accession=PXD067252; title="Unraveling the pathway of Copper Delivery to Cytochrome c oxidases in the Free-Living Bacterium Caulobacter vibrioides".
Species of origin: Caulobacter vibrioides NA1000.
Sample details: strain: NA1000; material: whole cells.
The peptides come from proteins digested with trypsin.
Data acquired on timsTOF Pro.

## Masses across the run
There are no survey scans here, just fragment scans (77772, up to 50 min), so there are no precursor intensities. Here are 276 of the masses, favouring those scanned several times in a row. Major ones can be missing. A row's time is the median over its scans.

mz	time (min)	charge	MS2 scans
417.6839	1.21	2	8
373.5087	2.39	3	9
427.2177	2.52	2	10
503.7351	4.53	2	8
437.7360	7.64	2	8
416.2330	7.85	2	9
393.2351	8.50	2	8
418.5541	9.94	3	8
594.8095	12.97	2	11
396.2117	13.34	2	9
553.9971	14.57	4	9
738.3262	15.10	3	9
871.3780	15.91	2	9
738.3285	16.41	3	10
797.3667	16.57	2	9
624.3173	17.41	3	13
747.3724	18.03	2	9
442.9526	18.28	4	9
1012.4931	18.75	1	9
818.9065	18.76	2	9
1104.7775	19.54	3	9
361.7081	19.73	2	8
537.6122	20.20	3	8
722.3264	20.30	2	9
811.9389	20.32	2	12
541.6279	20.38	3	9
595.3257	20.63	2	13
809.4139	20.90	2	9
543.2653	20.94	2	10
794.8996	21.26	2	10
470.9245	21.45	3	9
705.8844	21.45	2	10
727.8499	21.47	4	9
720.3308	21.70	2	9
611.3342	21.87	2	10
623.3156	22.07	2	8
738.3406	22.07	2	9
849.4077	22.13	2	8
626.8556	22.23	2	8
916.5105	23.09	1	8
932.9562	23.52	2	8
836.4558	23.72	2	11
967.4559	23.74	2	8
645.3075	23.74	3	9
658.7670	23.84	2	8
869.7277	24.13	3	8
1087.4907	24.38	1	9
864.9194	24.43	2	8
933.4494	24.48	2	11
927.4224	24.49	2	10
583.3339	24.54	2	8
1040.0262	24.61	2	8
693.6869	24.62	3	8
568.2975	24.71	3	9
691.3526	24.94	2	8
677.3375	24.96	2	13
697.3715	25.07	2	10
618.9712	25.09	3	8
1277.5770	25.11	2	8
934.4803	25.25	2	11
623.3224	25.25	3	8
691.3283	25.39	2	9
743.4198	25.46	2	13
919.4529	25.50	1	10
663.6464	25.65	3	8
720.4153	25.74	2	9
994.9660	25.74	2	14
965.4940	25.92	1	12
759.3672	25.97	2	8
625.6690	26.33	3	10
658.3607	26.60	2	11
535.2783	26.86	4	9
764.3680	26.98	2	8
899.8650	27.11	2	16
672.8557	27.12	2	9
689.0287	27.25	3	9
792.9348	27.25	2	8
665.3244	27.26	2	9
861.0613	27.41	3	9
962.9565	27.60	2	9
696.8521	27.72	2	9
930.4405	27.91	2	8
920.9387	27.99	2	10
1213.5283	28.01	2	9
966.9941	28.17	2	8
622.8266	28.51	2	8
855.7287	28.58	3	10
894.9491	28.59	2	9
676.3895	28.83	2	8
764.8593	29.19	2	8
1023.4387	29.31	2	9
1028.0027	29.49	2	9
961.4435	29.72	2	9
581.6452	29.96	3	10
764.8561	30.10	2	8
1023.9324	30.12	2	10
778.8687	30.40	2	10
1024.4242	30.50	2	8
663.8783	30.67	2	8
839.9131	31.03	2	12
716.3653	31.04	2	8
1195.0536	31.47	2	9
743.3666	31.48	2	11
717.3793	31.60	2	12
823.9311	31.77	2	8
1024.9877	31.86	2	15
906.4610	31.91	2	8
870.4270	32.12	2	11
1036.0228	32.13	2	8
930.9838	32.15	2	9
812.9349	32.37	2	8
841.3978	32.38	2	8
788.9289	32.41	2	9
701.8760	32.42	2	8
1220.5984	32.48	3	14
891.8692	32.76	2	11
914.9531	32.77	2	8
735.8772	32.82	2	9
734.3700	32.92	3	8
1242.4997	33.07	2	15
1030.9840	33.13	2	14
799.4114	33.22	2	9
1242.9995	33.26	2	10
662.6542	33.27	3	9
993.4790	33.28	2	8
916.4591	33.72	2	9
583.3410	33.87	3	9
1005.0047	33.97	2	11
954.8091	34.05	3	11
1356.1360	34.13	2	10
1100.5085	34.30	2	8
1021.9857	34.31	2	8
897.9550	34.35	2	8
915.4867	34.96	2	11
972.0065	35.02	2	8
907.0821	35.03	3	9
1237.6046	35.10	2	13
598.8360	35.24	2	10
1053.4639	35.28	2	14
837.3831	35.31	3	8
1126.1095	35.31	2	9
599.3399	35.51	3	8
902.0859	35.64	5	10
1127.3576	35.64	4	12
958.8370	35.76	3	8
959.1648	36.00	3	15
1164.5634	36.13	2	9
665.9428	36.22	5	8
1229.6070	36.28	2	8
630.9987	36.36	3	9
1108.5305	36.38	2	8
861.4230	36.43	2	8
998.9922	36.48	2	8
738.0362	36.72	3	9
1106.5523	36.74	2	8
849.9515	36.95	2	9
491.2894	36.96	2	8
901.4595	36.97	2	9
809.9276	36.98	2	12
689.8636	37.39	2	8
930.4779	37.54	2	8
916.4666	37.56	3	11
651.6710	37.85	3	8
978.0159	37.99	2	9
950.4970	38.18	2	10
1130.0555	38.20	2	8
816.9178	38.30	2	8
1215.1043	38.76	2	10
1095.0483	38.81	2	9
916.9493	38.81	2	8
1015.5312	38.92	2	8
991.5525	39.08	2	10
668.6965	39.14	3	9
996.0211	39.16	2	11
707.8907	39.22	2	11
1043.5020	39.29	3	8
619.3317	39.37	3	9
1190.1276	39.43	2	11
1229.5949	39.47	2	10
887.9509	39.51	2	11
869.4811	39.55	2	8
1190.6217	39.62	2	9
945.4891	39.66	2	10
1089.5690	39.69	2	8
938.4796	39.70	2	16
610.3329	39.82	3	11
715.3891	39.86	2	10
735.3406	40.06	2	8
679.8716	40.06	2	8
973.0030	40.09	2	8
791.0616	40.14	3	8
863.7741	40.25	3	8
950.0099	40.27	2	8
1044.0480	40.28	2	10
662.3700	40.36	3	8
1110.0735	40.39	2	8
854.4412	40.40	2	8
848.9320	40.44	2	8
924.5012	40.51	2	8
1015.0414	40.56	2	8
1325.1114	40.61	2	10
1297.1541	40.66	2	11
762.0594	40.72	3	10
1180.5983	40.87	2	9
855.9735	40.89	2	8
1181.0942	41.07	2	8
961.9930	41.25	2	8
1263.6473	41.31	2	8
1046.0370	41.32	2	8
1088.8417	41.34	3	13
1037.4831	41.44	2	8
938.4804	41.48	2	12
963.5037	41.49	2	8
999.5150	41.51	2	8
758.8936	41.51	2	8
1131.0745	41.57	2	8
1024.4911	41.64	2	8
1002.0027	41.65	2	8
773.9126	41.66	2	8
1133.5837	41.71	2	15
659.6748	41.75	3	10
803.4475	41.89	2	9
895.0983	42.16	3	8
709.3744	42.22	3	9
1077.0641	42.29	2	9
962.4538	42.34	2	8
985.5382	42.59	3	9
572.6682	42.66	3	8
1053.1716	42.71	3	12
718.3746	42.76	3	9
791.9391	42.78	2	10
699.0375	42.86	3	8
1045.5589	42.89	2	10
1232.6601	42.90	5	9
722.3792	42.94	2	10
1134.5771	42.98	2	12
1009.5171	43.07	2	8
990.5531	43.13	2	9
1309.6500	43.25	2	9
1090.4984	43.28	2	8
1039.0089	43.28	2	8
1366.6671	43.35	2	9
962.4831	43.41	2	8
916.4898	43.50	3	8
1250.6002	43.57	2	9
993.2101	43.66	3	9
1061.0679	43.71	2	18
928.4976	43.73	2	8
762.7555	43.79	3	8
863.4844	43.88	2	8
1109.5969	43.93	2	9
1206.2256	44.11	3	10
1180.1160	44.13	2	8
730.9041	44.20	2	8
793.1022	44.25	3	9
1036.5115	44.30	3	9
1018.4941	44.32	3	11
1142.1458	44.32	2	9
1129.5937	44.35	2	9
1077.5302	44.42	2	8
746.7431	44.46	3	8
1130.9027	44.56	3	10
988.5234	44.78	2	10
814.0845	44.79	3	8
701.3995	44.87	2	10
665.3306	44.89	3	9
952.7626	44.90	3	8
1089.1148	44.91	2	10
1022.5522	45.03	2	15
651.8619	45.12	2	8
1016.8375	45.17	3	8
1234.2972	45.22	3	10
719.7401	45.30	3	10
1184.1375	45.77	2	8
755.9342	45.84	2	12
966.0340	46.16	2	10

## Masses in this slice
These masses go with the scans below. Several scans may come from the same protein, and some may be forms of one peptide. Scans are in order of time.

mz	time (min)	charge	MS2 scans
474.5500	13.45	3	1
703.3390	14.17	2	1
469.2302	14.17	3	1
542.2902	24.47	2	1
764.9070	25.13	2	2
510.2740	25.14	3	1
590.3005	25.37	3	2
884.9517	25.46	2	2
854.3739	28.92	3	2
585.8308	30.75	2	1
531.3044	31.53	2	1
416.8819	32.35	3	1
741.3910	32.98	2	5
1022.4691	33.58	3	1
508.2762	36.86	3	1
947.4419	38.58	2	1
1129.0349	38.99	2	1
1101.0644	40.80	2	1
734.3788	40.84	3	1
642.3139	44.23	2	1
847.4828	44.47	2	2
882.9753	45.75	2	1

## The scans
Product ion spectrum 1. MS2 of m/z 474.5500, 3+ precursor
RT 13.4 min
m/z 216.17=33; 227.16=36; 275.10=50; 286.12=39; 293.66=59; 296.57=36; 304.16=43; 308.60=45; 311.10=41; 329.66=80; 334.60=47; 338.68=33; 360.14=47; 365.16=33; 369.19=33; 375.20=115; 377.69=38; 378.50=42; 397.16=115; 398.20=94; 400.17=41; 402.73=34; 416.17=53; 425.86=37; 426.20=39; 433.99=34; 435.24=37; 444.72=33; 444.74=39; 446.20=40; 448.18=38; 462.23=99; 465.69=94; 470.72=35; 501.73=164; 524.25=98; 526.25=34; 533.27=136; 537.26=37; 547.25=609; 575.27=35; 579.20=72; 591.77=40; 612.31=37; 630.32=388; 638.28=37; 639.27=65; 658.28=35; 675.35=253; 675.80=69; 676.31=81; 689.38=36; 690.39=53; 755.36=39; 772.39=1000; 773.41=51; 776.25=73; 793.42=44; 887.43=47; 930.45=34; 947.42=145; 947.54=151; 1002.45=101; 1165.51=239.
Best hit: AGQYDDPKGDAER
Certainty: 99%
Peak annotations:
- y2, 304.16
- y6-NH3(2+), 329.66
- y3, 375.20
- y7-H2O(2+), 377.69
- internal-DPKG, 398.20
- y9(2+), 501.73
- y5, 547.25
- y11-H2O(2+), 638.28
- y6, 675.35
- y12(2+), 675.80
- y12(2+) iso1, 676.31
- y7-NH3, 755.36
- y7, 772.39
- y8, 887.43
- y9, 1002.45
- y10, 1165.51

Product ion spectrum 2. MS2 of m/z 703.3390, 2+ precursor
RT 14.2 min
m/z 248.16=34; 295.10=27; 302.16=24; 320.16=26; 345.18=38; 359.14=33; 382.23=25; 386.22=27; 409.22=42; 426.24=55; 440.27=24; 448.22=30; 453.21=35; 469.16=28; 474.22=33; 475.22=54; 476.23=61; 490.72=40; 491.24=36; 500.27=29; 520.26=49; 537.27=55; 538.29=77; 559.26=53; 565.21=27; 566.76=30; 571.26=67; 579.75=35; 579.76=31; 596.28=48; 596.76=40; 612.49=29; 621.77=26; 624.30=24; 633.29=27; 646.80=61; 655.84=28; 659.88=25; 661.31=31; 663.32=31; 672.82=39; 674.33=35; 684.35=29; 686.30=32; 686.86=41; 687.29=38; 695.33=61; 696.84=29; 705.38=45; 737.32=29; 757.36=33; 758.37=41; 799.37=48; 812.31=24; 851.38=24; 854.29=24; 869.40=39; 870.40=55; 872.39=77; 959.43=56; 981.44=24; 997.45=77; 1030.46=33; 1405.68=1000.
Best hit: ITGHQAHWGQDR
Certainty: 99%
Peak annotations:
- b4, 409.22
- y4, 475.22
- y8-NH3(2+), 490.72
- b5-NH3, 520.26
- b5, 537.27
- y9-NH3(2+), 559.26
- y10(2+), 596.28
- y11(2+), 646.80
- y5, 661.31
- y7-H2O, 851.38
- y7, 869.40
- y8, 997.45
- precursor, 1405.68

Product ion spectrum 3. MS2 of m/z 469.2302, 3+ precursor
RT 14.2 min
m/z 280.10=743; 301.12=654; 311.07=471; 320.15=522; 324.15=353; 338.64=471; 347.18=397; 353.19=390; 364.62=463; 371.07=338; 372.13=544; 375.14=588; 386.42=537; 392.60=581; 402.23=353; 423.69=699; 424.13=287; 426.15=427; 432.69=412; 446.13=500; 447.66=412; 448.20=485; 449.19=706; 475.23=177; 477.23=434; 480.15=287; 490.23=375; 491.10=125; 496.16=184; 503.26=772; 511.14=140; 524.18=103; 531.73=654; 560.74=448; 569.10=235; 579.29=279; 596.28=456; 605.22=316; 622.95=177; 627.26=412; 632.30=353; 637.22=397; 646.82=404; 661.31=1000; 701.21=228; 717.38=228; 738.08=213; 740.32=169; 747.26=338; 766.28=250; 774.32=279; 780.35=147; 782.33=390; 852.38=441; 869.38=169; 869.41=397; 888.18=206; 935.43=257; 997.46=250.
Same neutral mass as scan 2, at another charge and at about the same time. Recurring here: scan 2's y4, y5, y7, y8 and y10(2+).
Best hit: ITGHQAHWGQDR
Certainty: 90%
Peak annotations:
- y4, 475.23
- y8-H2O(2+), 490.23
- y10(2+), 596.28
- y5, 661.31
- y6-H2O, 780.35
- y7-NH3, 852.38
- y7, 869.41
- y8, 997.46

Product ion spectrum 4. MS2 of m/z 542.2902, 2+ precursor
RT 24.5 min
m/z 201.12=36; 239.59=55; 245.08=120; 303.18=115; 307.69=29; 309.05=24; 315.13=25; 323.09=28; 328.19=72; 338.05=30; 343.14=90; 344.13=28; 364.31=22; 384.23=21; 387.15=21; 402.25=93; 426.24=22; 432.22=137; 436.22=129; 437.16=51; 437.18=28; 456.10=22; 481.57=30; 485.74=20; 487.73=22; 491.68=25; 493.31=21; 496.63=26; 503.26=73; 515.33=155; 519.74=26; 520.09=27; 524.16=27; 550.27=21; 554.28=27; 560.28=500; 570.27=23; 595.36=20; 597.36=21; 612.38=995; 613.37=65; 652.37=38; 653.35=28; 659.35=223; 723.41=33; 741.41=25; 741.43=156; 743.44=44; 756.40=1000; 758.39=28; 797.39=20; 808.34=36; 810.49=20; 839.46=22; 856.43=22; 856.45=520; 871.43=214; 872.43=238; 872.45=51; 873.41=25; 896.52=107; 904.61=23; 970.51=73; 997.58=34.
Best hit: IVDPVGAGAER
Certainty: 90%
Peak annotations:
- b3, 328.19
- y4, 432.22
- y9(2+), 436.22
- y5, 503.26
- y6, 560.28
- b7, 652.37
- y7, 659.35
- y8, 756.40
- y9, 871.43
- y9 iso1, 872.43
- y10, 970.51
Probable second peptide in the scan: EVDEPLVQR (2+, m/z 542.78): y2 303.18, y3 402.25, y4 515.33, y5 612.38, y6 741.43, y7 856.45

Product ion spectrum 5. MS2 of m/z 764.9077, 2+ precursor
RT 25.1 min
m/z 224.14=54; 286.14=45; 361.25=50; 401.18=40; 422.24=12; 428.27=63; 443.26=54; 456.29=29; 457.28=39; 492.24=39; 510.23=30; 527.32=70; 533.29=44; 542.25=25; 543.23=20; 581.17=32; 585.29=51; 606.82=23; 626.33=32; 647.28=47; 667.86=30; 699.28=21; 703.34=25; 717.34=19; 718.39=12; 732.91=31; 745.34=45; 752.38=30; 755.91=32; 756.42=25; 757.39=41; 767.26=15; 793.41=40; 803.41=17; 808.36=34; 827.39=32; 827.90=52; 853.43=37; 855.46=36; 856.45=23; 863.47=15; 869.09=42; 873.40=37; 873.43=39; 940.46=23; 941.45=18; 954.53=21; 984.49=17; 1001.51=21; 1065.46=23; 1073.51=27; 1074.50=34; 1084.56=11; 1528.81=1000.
Best hit: LKDVAM(+15.99)HELDLTK
Certainty: 90%
Peak annotations:
- y3, 361.25
- b4, 456.29
- b5, 527.32
- y6, 718.39
- precursor-CH4SO(2+), 732.91
- precursor-H2O(2+), 755.91
- b7-H2O, 793.41
- y7, 855.46
- b8, 940.46
- y8-H2O, 984.49
- precursor, 1528.81

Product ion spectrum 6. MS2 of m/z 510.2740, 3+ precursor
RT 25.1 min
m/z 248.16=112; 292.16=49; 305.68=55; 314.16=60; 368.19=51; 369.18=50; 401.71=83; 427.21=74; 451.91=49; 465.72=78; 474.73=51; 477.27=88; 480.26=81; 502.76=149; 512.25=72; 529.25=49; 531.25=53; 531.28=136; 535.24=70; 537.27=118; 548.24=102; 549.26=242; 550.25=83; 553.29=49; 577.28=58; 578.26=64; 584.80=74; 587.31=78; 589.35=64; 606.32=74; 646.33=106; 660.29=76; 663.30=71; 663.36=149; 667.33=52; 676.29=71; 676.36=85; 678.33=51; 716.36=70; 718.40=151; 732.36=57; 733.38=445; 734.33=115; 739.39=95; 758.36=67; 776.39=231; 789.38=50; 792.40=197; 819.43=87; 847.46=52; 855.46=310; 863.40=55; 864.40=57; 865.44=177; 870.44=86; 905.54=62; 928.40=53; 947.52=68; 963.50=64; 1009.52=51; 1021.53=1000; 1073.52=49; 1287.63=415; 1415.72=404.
Best hit: LKDVAM(+15.99)HELDLTK
Certainty: 99%
Peak annotations:
- y2, 248.16
- y9(2+), 537.27
- b10(2+), 584.80
- y5, 589.35
- y6, 718.40
- y7, 855.46
- y9-CH4SO, 1009.52
- y9, 1073.52
- y11, 1287.63
- y12, 1415.72

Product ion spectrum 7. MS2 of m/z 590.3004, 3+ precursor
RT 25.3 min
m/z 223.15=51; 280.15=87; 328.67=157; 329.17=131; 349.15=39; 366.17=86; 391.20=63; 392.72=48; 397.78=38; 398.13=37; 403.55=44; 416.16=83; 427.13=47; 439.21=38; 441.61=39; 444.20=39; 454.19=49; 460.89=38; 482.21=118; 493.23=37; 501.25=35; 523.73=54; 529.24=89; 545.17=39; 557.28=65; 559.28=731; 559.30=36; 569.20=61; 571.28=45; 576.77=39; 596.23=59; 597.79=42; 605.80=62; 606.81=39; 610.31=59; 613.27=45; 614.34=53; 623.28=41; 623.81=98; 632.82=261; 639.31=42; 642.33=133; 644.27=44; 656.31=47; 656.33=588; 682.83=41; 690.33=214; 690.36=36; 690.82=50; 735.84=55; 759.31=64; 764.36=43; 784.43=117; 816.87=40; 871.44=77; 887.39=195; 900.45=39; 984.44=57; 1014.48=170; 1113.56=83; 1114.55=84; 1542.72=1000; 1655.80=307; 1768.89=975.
Best hit: ILYDHLDDKPPASER
Certainty: 99%
Peak annotations:
- y5(2+), 280.15
- y6(2+), 328.67
- internal-DHL, 366.17
- y3, 391.20
- y7(2+), 392.72
- internal-YDH, 416.16
- internal-LYDH, 529.24
- b9(2+), 557.28
- y5, 559.28
- y11-H2O(2+), 623.81
- y11(2+), 632.82
- y6-NH3, 639.31
- b5, 642.33
- y6, 656.33
- y12(2+), 690.33
- y7, 784.43
- y9, 1014.48
- b9, 1113.56
- y13, 1542.72
- y14, 1655.80
- precursor, 1768.89

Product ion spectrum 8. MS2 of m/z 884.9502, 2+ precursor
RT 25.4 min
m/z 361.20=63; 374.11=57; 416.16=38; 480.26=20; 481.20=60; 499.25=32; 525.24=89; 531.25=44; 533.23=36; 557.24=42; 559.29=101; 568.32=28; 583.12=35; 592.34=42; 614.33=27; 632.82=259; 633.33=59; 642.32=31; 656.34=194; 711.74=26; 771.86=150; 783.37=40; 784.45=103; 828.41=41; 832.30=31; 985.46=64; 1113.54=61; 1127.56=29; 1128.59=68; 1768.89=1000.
Same neutral mass as scan 7, in a different charge state and at about the same time. Recurring here: that scan's b5, b9, y5, y6 and y11(2+).
Best hit: ILYDHLDDKPPASER
Certainty: 99%
Peak annotations:
- internal-YDH, 416.16
- y5, 559.29
- a5, 614.33
- y11(2+), 632.82
- b5, 642.32
- y6, 656.34
- y13(2+), 771.86
- y14(2+), 828.41
- b8, 985.46
- b9, 1113.54
- y10, 1127.56
- precursor, 1768.89

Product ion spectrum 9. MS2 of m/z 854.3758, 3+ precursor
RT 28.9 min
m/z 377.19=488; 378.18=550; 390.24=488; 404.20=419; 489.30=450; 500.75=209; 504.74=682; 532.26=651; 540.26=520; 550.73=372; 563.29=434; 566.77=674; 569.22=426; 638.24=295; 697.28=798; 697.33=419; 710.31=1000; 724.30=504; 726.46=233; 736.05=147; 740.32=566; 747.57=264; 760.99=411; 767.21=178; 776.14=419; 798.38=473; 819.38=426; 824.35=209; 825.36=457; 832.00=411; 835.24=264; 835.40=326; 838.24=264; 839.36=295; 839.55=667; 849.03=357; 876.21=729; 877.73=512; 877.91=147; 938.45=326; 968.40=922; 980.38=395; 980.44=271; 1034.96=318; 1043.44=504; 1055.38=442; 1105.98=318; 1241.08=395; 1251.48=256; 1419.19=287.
Best hit: DHVESQGAIAAAENAEEEM(+15.99)SVSDR
Certainty: 90%
Peak annotations:
- b10(2+), 504.74
- b11(2+), 540.26
- y5, 563.29
- b12-H2O(2+), 566.77
- y12-H2O(2+), 697.28
- b14(2+), 697.33
- y6, 710.31
- b8, 824.35
- y7, 839.36
- y8, 968.40
- b20(2+), 1043.44

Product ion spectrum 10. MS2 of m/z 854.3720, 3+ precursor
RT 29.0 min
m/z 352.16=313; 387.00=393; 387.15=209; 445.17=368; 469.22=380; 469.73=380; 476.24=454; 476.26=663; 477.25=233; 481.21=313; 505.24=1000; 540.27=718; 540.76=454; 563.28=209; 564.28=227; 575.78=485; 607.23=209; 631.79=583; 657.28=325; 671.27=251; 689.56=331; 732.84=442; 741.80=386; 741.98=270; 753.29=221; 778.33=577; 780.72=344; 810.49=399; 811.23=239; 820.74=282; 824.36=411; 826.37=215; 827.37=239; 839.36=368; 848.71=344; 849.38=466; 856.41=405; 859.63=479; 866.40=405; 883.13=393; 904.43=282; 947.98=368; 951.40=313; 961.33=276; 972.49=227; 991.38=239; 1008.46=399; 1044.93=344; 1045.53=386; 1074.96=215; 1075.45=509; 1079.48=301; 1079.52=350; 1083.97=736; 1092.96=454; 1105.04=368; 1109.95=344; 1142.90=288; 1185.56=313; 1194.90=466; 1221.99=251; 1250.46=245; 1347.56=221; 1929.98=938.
Same precursor as scan 9 and at about the same time. Shared peaks include that scan's b8, b11(2+), y5 and y7.
Best hit: DHVESQGAIAAAENAEEEM(+15.99)SVSDR
Certainty: 99%
Peak annotations:
- b3, 352.16
- b9(2+), 469.22
- y4, 476.24
- b4, 481.21
- b11(2+), 540.27
- y5, 563.28
- b12(2+), 575.78
- b13-NH3(2+), 631.79
- b15(2+), 732.84
- y13(2+), 741.80
- b8, 824.36
- y7, 839.36
- precursor-NH3(3+), 848.71
- b10, 1008.46
- b11, 1079.52
- b21-H2O(2+), 1083.97
- b21(2+), 1092.96
- y12-CH4SO, 1347.56

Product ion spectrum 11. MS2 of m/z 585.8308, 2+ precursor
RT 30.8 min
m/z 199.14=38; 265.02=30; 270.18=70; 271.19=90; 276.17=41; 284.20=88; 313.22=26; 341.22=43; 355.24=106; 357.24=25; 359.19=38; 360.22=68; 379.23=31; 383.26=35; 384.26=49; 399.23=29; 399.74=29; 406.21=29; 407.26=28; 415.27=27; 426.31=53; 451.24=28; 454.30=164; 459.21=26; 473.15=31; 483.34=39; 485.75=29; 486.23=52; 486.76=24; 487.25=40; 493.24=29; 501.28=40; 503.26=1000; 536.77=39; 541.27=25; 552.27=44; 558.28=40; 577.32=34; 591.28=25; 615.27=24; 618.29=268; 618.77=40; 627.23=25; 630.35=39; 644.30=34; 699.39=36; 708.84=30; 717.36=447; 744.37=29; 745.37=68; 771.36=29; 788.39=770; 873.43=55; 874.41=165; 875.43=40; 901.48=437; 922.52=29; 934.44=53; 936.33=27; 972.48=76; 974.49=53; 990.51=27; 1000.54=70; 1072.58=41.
Best hit: VAVLAVDPSSGR
Certainty: 99%
Peak annotations:
- b3, 270.18
- internal-AVL, 284.20
- internal-AVLA, 355.24
- b4, 383.26
- y4, 406.21
- y9(2+), 451.24
- b5, 454.30
- y5-NH3, 486.23
- y5, 503.26
- precursor-NH3(2+), 577.32
- y6, 618.29
- y7, 717.36
- y8-NH3, 771.36
- y8, 788.39
- y9, 901.48
- y10, 1000.54

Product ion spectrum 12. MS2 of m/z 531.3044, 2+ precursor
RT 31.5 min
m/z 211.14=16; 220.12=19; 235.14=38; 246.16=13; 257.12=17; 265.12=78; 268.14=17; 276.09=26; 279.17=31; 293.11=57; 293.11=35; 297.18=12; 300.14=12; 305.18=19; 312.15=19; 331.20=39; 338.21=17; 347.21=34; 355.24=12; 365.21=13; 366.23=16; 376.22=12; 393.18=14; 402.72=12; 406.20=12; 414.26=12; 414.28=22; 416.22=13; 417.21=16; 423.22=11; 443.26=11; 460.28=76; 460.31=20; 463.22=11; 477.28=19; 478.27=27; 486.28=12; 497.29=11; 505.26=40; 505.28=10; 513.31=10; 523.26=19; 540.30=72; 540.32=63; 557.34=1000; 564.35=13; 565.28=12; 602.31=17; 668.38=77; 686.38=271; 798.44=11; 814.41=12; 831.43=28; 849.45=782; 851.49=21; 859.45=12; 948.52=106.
Best hit: LVYEPLTAR
Certainty: 99%
Peak annotations:
- internal-PL, 211.14
- y2, 246.16
- internal-YE-CO, 265.12
- y5(2+), 279.17
- internal-YE, 293.11
- y3, 347.21
- b3, 376.22
- y7-H2O(2+), 416.22
- y4-NH3, 443.26
- y4, 460.28
- b4, 505.26
- y5-NH3, 540.32
- y5, 557.34
- b5, 602.31
- y6-H2O, 668.38
- y6, 686.38
- b7-H2O, 798.44
- y7-H2O, 831.43
- y7, 849.45
- y8, 948.52

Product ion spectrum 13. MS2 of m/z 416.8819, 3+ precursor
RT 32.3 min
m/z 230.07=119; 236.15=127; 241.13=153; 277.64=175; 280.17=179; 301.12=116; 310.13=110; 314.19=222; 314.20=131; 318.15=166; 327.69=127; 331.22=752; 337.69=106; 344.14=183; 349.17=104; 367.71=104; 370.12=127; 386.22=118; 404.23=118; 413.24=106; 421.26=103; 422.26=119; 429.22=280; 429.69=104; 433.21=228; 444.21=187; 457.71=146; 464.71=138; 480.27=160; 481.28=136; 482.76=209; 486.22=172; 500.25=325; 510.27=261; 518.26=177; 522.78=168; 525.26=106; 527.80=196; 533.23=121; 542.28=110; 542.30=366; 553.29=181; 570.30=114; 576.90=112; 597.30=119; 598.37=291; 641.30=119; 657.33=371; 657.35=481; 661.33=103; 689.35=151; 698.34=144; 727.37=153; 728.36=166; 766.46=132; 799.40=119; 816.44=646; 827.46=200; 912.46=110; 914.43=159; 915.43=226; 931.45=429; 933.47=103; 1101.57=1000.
Best hit: FGLDAADLDRR
Certainty: 99%
Peak annotations:
- y4(2+), 280.17
- y2-NH3, 314.19
- y2, 331.22
- internal-DLD, 344.14
- y3-NH3, 429.22
- b4, 433.21
- y8-NH3(2+), 457.71
- internal-DLDR, 500.25
- y9(2+), 522.78
- y10-H2O(2+), 542.28
- y4-NH3, 542.30
- y5-NH3, 657.33
- y6-H2O, 727.37
- y6-NH3, 728.36
- y7-NH3, 799.40
- y7, 816.44
- y8-NH3, 914.43
- y8, 931.45
- y10, 1101.57

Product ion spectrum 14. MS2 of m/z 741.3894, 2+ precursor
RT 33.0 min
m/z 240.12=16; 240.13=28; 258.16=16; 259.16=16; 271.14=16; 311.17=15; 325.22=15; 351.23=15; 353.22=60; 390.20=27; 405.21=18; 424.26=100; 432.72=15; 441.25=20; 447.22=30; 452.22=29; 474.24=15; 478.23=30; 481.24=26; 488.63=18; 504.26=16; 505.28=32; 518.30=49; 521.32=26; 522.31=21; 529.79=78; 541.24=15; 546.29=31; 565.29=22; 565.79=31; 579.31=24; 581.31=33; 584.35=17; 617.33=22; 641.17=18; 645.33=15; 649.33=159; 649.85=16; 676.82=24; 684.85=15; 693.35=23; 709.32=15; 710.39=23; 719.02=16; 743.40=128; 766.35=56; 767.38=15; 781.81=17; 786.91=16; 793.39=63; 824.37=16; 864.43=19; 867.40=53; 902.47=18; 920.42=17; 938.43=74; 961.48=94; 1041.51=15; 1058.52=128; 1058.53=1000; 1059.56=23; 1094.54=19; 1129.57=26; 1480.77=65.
Best hit: LAPAAPPAPDFSTAR
Certainty: 99%
Peak annotations:
- internal-APA, 240.13
- internal-APAA, 311.17
- b4, 353.22
- b5, 424.26
- y8(2+), 432.72
- internal-PPAPD, 478.23
- y9(2+), 481.24
- internal-PAAPPA, 505.28
- y11(2+), 565.29
- y5, 581.31
- y13(2+), 649.33
- y14(2+), 684.85
- y7, 793.39
- y8, 864.43
- y9, 961.48
- y10-NH3, 1041.51
- y10, 1058.53
- y11, 1129.57

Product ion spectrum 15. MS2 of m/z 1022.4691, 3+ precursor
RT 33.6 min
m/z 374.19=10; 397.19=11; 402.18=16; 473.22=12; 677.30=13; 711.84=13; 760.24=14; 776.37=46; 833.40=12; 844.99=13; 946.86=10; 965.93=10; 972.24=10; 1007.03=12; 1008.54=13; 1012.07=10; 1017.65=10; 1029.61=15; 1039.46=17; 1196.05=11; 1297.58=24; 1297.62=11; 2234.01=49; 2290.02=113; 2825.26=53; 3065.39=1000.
Best hit: unidentified

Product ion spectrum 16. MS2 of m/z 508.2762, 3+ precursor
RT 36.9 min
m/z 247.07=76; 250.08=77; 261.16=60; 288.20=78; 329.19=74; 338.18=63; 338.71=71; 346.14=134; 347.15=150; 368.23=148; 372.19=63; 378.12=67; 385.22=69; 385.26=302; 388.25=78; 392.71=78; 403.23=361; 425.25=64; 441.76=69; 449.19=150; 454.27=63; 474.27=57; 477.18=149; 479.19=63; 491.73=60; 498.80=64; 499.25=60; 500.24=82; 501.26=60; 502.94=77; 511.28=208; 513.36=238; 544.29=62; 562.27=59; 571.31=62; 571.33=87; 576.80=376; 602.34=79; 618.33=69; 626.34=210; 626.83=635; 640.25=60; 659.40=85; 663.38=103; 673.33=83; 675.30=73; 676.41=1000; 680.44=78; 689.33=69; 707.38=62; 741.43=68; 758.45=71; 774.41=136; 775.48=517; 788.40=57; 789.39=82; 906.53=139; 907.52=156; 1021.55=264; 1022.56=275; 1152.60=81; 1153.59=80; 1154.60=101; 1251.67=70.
Best hit: TAVVMDMVYKPLR
Certainty: 99%
Peak annotations:
- y2, 288.20
- y5(2+), 338.71
- internal-VMD, 346.14
- y3-NH3, 368.23
- internal-MDM, 378.12
- y3, 385.26
- y6(2+), 388.25
- internal-VMDM, 477.18
- y8(2+), 511.28
- y4, 513.36
- y9(2+), 576.80
- y10(2+), 626.34
- y5-NH3, 659.40
- y5, 676.41
- y6-NH3, 758.45
- y6, 775.48
- y7, 906.53
- y8, 1021.55
- y8 iso1, 1022.56
- y9, 1152.60
- y10, 1251.67

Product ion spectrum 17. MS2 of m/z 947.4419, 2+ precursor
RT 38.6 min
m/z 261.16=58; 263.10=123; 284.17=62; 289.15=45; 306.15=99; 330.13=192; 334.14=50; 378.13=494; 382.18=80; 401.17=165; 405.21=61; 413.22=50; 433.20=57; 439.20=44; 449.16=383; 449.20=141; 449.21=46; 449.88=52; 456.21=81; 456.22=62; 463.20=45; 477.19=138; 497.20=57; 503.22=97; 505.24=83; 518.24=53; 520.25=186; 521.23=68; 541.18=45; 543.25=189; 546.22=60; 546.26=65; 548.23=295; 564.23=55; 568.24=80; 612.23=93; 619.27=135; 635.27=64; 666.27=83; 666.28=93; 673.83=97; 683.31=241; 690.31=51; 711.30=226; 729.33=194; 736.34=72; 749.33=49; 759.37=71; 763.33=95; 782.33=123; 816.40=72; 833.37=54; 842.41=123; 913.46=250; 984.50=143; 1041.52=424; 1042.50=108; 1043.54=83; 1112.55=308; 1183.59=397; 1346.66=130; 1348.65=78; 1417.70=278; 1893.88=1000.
Best hit: FDDVAYAAGAALWSGDHK
Certainty: 99%
Peak annotations:
- b2, 263.10
- y2, 284.17
- internal-AYA, 306.15
- internal-DDV, 330.13
- b3, 378.13
- internal-DDVA, 401.17
- internal-VAYA, 405.21
- y4-NH3, 439.20
- a4, 449.20
- y4, 456.22
- b4, 477.19
- y5, 543.25
- b5, 548.23
- y13(2+), 673.83
- a6, 683.31
- b6, 711.30
- y6, 729.33
- b7, 782.33
- y16(2+), 816.40
- y7, 842.41
- y8, 913.46
- y9, 984.50
- y10, 1041.52
- y11, 1112.55
- y12, 1183.59
- y13, 1346.66
- y14, 1417.70
- precursor, 1893.88

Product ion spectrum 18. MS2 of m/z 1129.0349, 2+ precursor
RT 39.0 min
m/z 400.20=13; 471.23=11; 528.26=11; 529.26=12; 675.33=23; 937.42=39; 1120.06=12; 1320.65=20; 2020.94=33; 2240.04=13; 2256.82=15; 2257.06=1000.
Best hit: VHYAGFFDPGFGTEEAAAVGSK
Certainty: 90%
Peak annotations:
- b3, 400.20
- b4, 471.23
- b5, 528.26
- b6, 675.33
- b8, 937.42
- y14, 1320.65
- y20, 2020.94
- precursor, 2257.06

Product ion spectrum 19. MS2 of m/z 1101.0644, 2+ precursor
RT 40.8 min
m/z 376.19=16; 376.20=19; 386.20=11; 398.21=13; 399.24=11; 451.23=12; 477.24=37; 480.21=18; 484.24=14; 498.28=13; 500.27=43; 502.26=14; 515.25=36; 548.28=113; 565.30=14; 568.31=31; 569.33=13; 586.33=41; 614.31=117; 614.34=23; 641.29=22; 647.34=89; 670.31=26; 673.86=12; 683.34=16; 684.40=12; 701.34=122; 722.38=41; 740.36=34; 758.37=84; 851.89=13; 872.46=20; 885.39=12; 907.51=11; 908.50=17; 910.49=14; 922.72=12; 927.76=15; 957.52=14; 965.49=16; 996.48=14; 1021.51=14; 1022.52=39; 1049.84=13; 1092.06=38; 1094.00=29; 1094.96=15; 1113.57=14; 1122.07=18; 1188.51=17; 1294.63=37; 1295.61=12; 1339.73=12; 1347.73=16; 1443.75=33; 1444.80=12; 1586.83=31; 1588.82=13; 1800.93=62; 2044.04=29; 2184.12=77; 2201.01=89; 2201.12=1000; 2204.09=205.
Best hit: SALEGGVSGPPENVLFVATSNR
Certainty: 99%
Peak annotations:
- y3, 376.19
- y4, 477.24
- b6, 515.25
- y5, 548.28
- b7, 614.31
- y6, 647.34
- y12(2+), 673.86
- b8-H2O, 683.34
- b8, 701.34
- y13(2+), 722.38
- b9-H2O, 740.36
- b9, 758.37
- y17(2+), 872.46
- y8, 907.51
- y19(2+), 965.49
- precursor-H2O(2+), 1092.06
- b14, 1294.63
- y13, 1443.75
- y18, 1800.93
- precursor, 2201.12

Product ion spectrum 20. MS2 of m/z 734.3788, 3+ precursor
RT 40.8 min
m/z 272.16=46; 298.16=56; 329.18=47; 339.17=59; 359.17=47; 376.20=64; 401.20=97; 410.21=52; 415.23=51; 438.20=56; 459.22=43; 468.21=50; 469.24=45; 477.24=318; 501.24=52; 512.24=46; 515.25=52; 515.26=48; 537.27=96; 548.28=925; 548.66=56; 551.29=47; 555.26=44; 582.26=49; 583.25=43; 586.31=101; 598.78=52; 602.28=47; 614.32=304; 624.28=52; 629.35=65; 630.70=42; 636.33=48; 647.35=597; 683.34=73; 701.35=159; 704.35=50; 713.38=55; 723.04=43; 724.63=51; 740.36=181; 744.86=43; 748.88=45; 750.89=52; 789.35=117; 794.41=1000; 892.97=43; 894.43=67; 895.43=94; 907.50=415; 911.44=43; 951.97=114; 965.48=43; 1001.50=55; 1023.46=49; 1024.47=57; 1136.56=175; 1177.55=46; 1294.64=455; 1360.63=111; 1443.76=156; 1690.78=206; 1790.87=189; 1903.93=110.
Same neutral mass as scan 19, in a different charge state and at about the same time. The peaks in common include that scan's b14, y3, y4, y5, y6, y8, y13 and y19(2+).
Best hit: SALEGGVSGPPENVLFVATSNR
Certainty: 99%
Peak annotations:
- b3, 272.16
- y3-NH3, 359.17
- y3, 376.20
- b4, 401.20
- internal-PPEN, 438.20
- y4, 477.24
- b6, 515.25
- y5, 548.28
- b7, 614.32
- y6-H2O, 629.35
- y6, 647.35
- b8-H2O, 683.34
- b8, 701.35
- y13-H2O(2+), 713.38
- b9-H2O, 740.36
- y14(2+), 750.89
- y7, 794.41
- y8, 907.50
- y19(2+), 965.48
- b13-H2O, 1177.55
- b14, 1294.64
- y13, 1443.76

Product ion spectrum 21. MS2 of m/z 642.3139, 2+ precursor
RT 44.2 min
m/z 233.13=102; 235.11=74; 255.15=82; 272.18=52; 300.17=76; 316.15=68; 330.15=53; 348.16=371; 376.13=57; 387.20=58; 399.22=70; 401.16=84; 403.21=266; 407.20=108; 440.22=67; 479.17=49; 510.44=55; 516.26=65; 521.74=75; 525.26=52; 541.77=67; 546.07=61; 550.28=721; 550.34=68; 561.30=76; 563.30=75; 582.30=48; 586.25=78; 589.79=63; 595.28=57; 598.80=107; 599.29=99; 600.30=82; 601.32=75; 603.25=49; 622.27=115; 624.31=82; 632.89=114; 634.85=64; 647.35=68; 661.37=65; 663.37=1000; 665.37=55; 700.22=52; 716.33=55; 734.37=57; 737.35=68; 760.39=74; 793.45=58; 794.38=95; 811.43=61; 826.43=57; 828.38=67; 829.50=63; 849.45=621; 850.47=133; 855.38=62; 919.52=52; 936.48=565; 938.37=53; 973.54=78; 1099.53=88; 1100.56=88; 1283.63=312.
Best hit: SPYSWLFMPR
Certainty: 99%
Peak annotations:
- internal-WL-CO, 272.18
- internal-WL, 300.17
- b3, 348.16
- internal-SWL, 387.20
- y3, 403.21
- y8-NH3(2+), 541.77
- y4, 550.28
- y9-H2O(2+), 589.79
- y9(2+), 598.80
- b5-H2O, 603.25
- y5, 663.37
- b6-H2O, 716.33
- y6, 849.45
- y7, 936.48
- y8, 1099.53
- precursor, 1283.63

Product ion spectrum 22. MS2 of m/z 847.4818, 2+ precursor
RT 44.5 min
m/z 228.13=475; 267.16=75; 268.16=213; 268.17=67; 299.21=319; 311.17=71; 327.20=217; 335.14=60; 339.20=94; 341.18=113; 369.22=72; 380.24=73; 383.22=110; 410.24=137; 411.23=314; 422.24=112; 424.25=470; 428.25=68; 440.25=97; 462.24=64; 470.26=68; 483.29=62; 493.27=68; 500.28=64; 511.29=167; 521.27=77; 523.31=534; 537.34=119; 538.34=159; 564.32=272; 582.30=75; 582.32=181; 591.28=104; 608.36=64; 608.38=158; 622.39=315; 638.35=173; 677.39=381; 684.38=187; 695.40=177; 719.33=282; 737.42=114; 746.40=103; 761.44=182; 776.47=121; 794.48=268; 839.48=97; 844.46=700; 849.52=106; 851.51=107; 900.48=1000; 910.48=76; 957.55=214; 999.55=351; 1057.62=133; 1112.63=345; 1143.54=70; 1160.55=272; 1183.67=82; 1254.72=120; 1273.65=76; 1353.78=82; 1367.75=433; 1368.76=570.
Best hit: TAPAVAALVPDLETAVR
Certainty: 90%
Peak annotations:
- internal-PAV, 268.16
- internal-APAV, 339.20
- b4, 341.18
- internal-PAVAA, 410.24
- b5-H2O, 422.24
- b5, 440.25
- a6, 483.29
- b6-H2O, 493.27
- y9(2+), 500.28
- b6, 511.29
- b7-H2O, 564.32
- b7, 582.32
- y13(2+), 677.39
- b8, 695.40
- y15(2+), 761.44
- b9-H2O, 776.47
- b9, 794.48
- y8, 900.48
- y9, 999.55
- y10, 1112.63
- y11, 1183.67
- y12, 1254.72
- y13, 1353.78

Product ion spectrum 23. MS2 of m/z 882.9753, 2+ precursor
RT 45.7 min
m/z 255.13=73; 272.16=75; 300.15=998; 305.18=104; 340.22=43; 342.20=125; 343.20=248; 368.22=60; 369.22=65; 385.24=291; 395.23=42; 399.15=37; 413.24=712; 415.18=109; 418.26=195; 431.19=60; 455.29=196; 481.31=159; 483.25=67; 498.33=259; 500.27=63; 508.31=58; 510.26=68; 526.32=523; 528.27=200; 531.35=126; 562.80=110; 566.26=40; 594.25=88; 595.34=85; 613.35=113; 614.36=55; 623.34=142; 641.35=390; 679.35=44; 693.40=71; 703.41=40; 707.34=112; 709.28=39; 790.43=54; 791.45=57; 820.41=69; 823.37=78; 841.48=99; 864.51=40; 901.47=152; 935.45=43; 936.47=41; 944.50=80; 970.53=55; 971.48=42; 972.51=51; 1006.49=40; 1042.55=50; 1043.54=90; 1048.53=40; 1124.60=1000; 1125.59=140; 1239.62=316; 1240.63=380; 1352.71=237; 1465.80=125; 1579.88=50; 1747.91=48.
Best hit: GELLLDPGEFYILASK
Certainty: 99%
Peak annotations:
- a3, 272.16
- b3, 300.15
- y3, 305.18
- internal-LLD, 342.20
- a4, 385.24
- b4-H2O, 395.23
- b4, 413.24
- y4, 418.26
- internal-LLLD, 455.29
- a5, 498.33
- b5-H2O, 508.31
- b5, 526.32
- y5, 531.35
- y10(2+), 562.80
- internal-PGEFY, 594.25
- b6-H2O, 623.34
- b6, 641.35
- internal-PGEFYI, 707.34
- y7, 841.48
- y8, 970.53
- y10, 1124.60
- y11, 1239.62
- y11 iso1, 1240.63
- y12, 1352.71
- y13, 1465.80

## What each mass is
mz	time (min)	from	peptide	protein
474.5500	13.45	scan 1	AGQYDDPKGDAER	ccoS
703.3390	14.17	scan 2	ITGHQAHWGQDR	2-hydroxychromene-2-carboxylate isomerase (A0A0H3C6V0)
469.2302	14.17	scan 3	ITGHQAHWGQDR	2-hydroxychromene-2-carboxylate isomerase (A0A0H3C6V0)
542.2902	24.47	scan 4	IVDPVGAGAER	2-hydroxychromene-2-carboxylate isomerase (A0A0H3C6V0)
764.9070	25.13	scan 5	LKDVAM(+15.99)HELDLTK	2'-deoxycytidine 5'-triphosphate deaminase (A0A0H3C8S3)
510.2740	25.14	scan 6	LKDVAM(+15.99)HELDLTK	2'-deoxycytidine 5'-triphosphate deaminase (A0A0H3C8S3)
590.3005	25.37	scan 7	ILYDHLDDKPPASER	ccoS
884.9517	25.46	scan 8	ILYDHLDDKPPASER	ccoS
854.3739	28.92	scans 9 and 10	DHVESQGAIAAAENAEEEM(+15.99)SVSDR	ATP-dependent protease subunit (A0A0H3C846)
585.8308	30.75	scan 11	VAVLAVDPSSGR	CC_2483
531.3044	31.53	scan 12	LVYEPLTAR	2'-deoxycytidine 5'-triphosphate deaminase (A0A0H3C8S3)
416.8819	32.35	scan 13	FGLDAADLDRR	ATP-dependent protease subunit (A0A0H3C846)
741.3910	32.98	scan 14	LAPAAPPAPDFSTAR	ATP-dependent protease subunit (A0A0H3C846)
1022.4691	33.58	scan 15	not assigned	-
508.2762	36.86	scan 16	TAVVMDMVYKPLR	aroE
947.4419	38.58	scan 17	FDDVAYAAGAALWSGDHK	2-hydroxychromene-2-carboxylate isomerase (A0A0H3C6V0)
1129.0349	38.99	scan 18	VHYAGFFDPGFGTEEAAAVGSK	2'-deoxycytidine 5'-triphosphate deaminase (A0A0H3C8S3)
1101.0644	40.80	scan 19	SALEGGVSGPPENVLFVATSNR	ATP-dependent protease subunit (A0A0H3C846)
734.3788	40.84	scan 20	SALEGGVSGPPENVLFVATSNR	ATP-dependent protease subunit (A0A0H3C846)
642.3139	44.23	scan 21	SPYSWLFMPR	2-hydroxychromene-2-carboxylate isomerase (A0A0H3C6V0)
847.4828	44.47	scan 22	TAPAVAALVPDLETAVR	CC_2483
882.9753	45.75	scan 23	GELLLDPGEFYILASK	2'-deoxycytidine 5'-triphosphate deaminase (A0A0H3C8S3)

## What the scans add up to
- Scans 1, 7 and 8: 2 peptides of Cytochrome cbb3 oxidase maturation protein ccoS (ccoS, A0A0H3C7F3). These scans cover residues 28-55 of its 55 residues.
- Scans 2, 3, 4, 17 and 21: 4 peptides of 2-hydroxychromene-2-carboxylate isomerase (CCNA_01229, A0A0H3C6V0). These scans cover residues 143-160, 260-269, 322-332 and 417-428 of its 450 residues.
- Scans 5, 6, 12, 18 and 23: 4 peptides of 2'-deoxycytidine 5'-triphosphate deaminase (CCNA_02320, A0A0H3C8S3). These scans cover residues 67-79, 222-237, 262-283 and 306-314 of its 341 residues.
- Scans 9, 10, 13, 14, 19 and 20: 4 peptides of ATP-dependent protease subunit (CCNA_02072, A0A0H3C846). These scans cover residues 19-33, 159-180, 187-210 and 236-246 of its 279 residues.
- Scans 11 and 22: 2 peptides of Putative GTPase CC_2483 (CC_2483, P37895). These scans cover residues 85-96 and 291-307 of its 326 residues.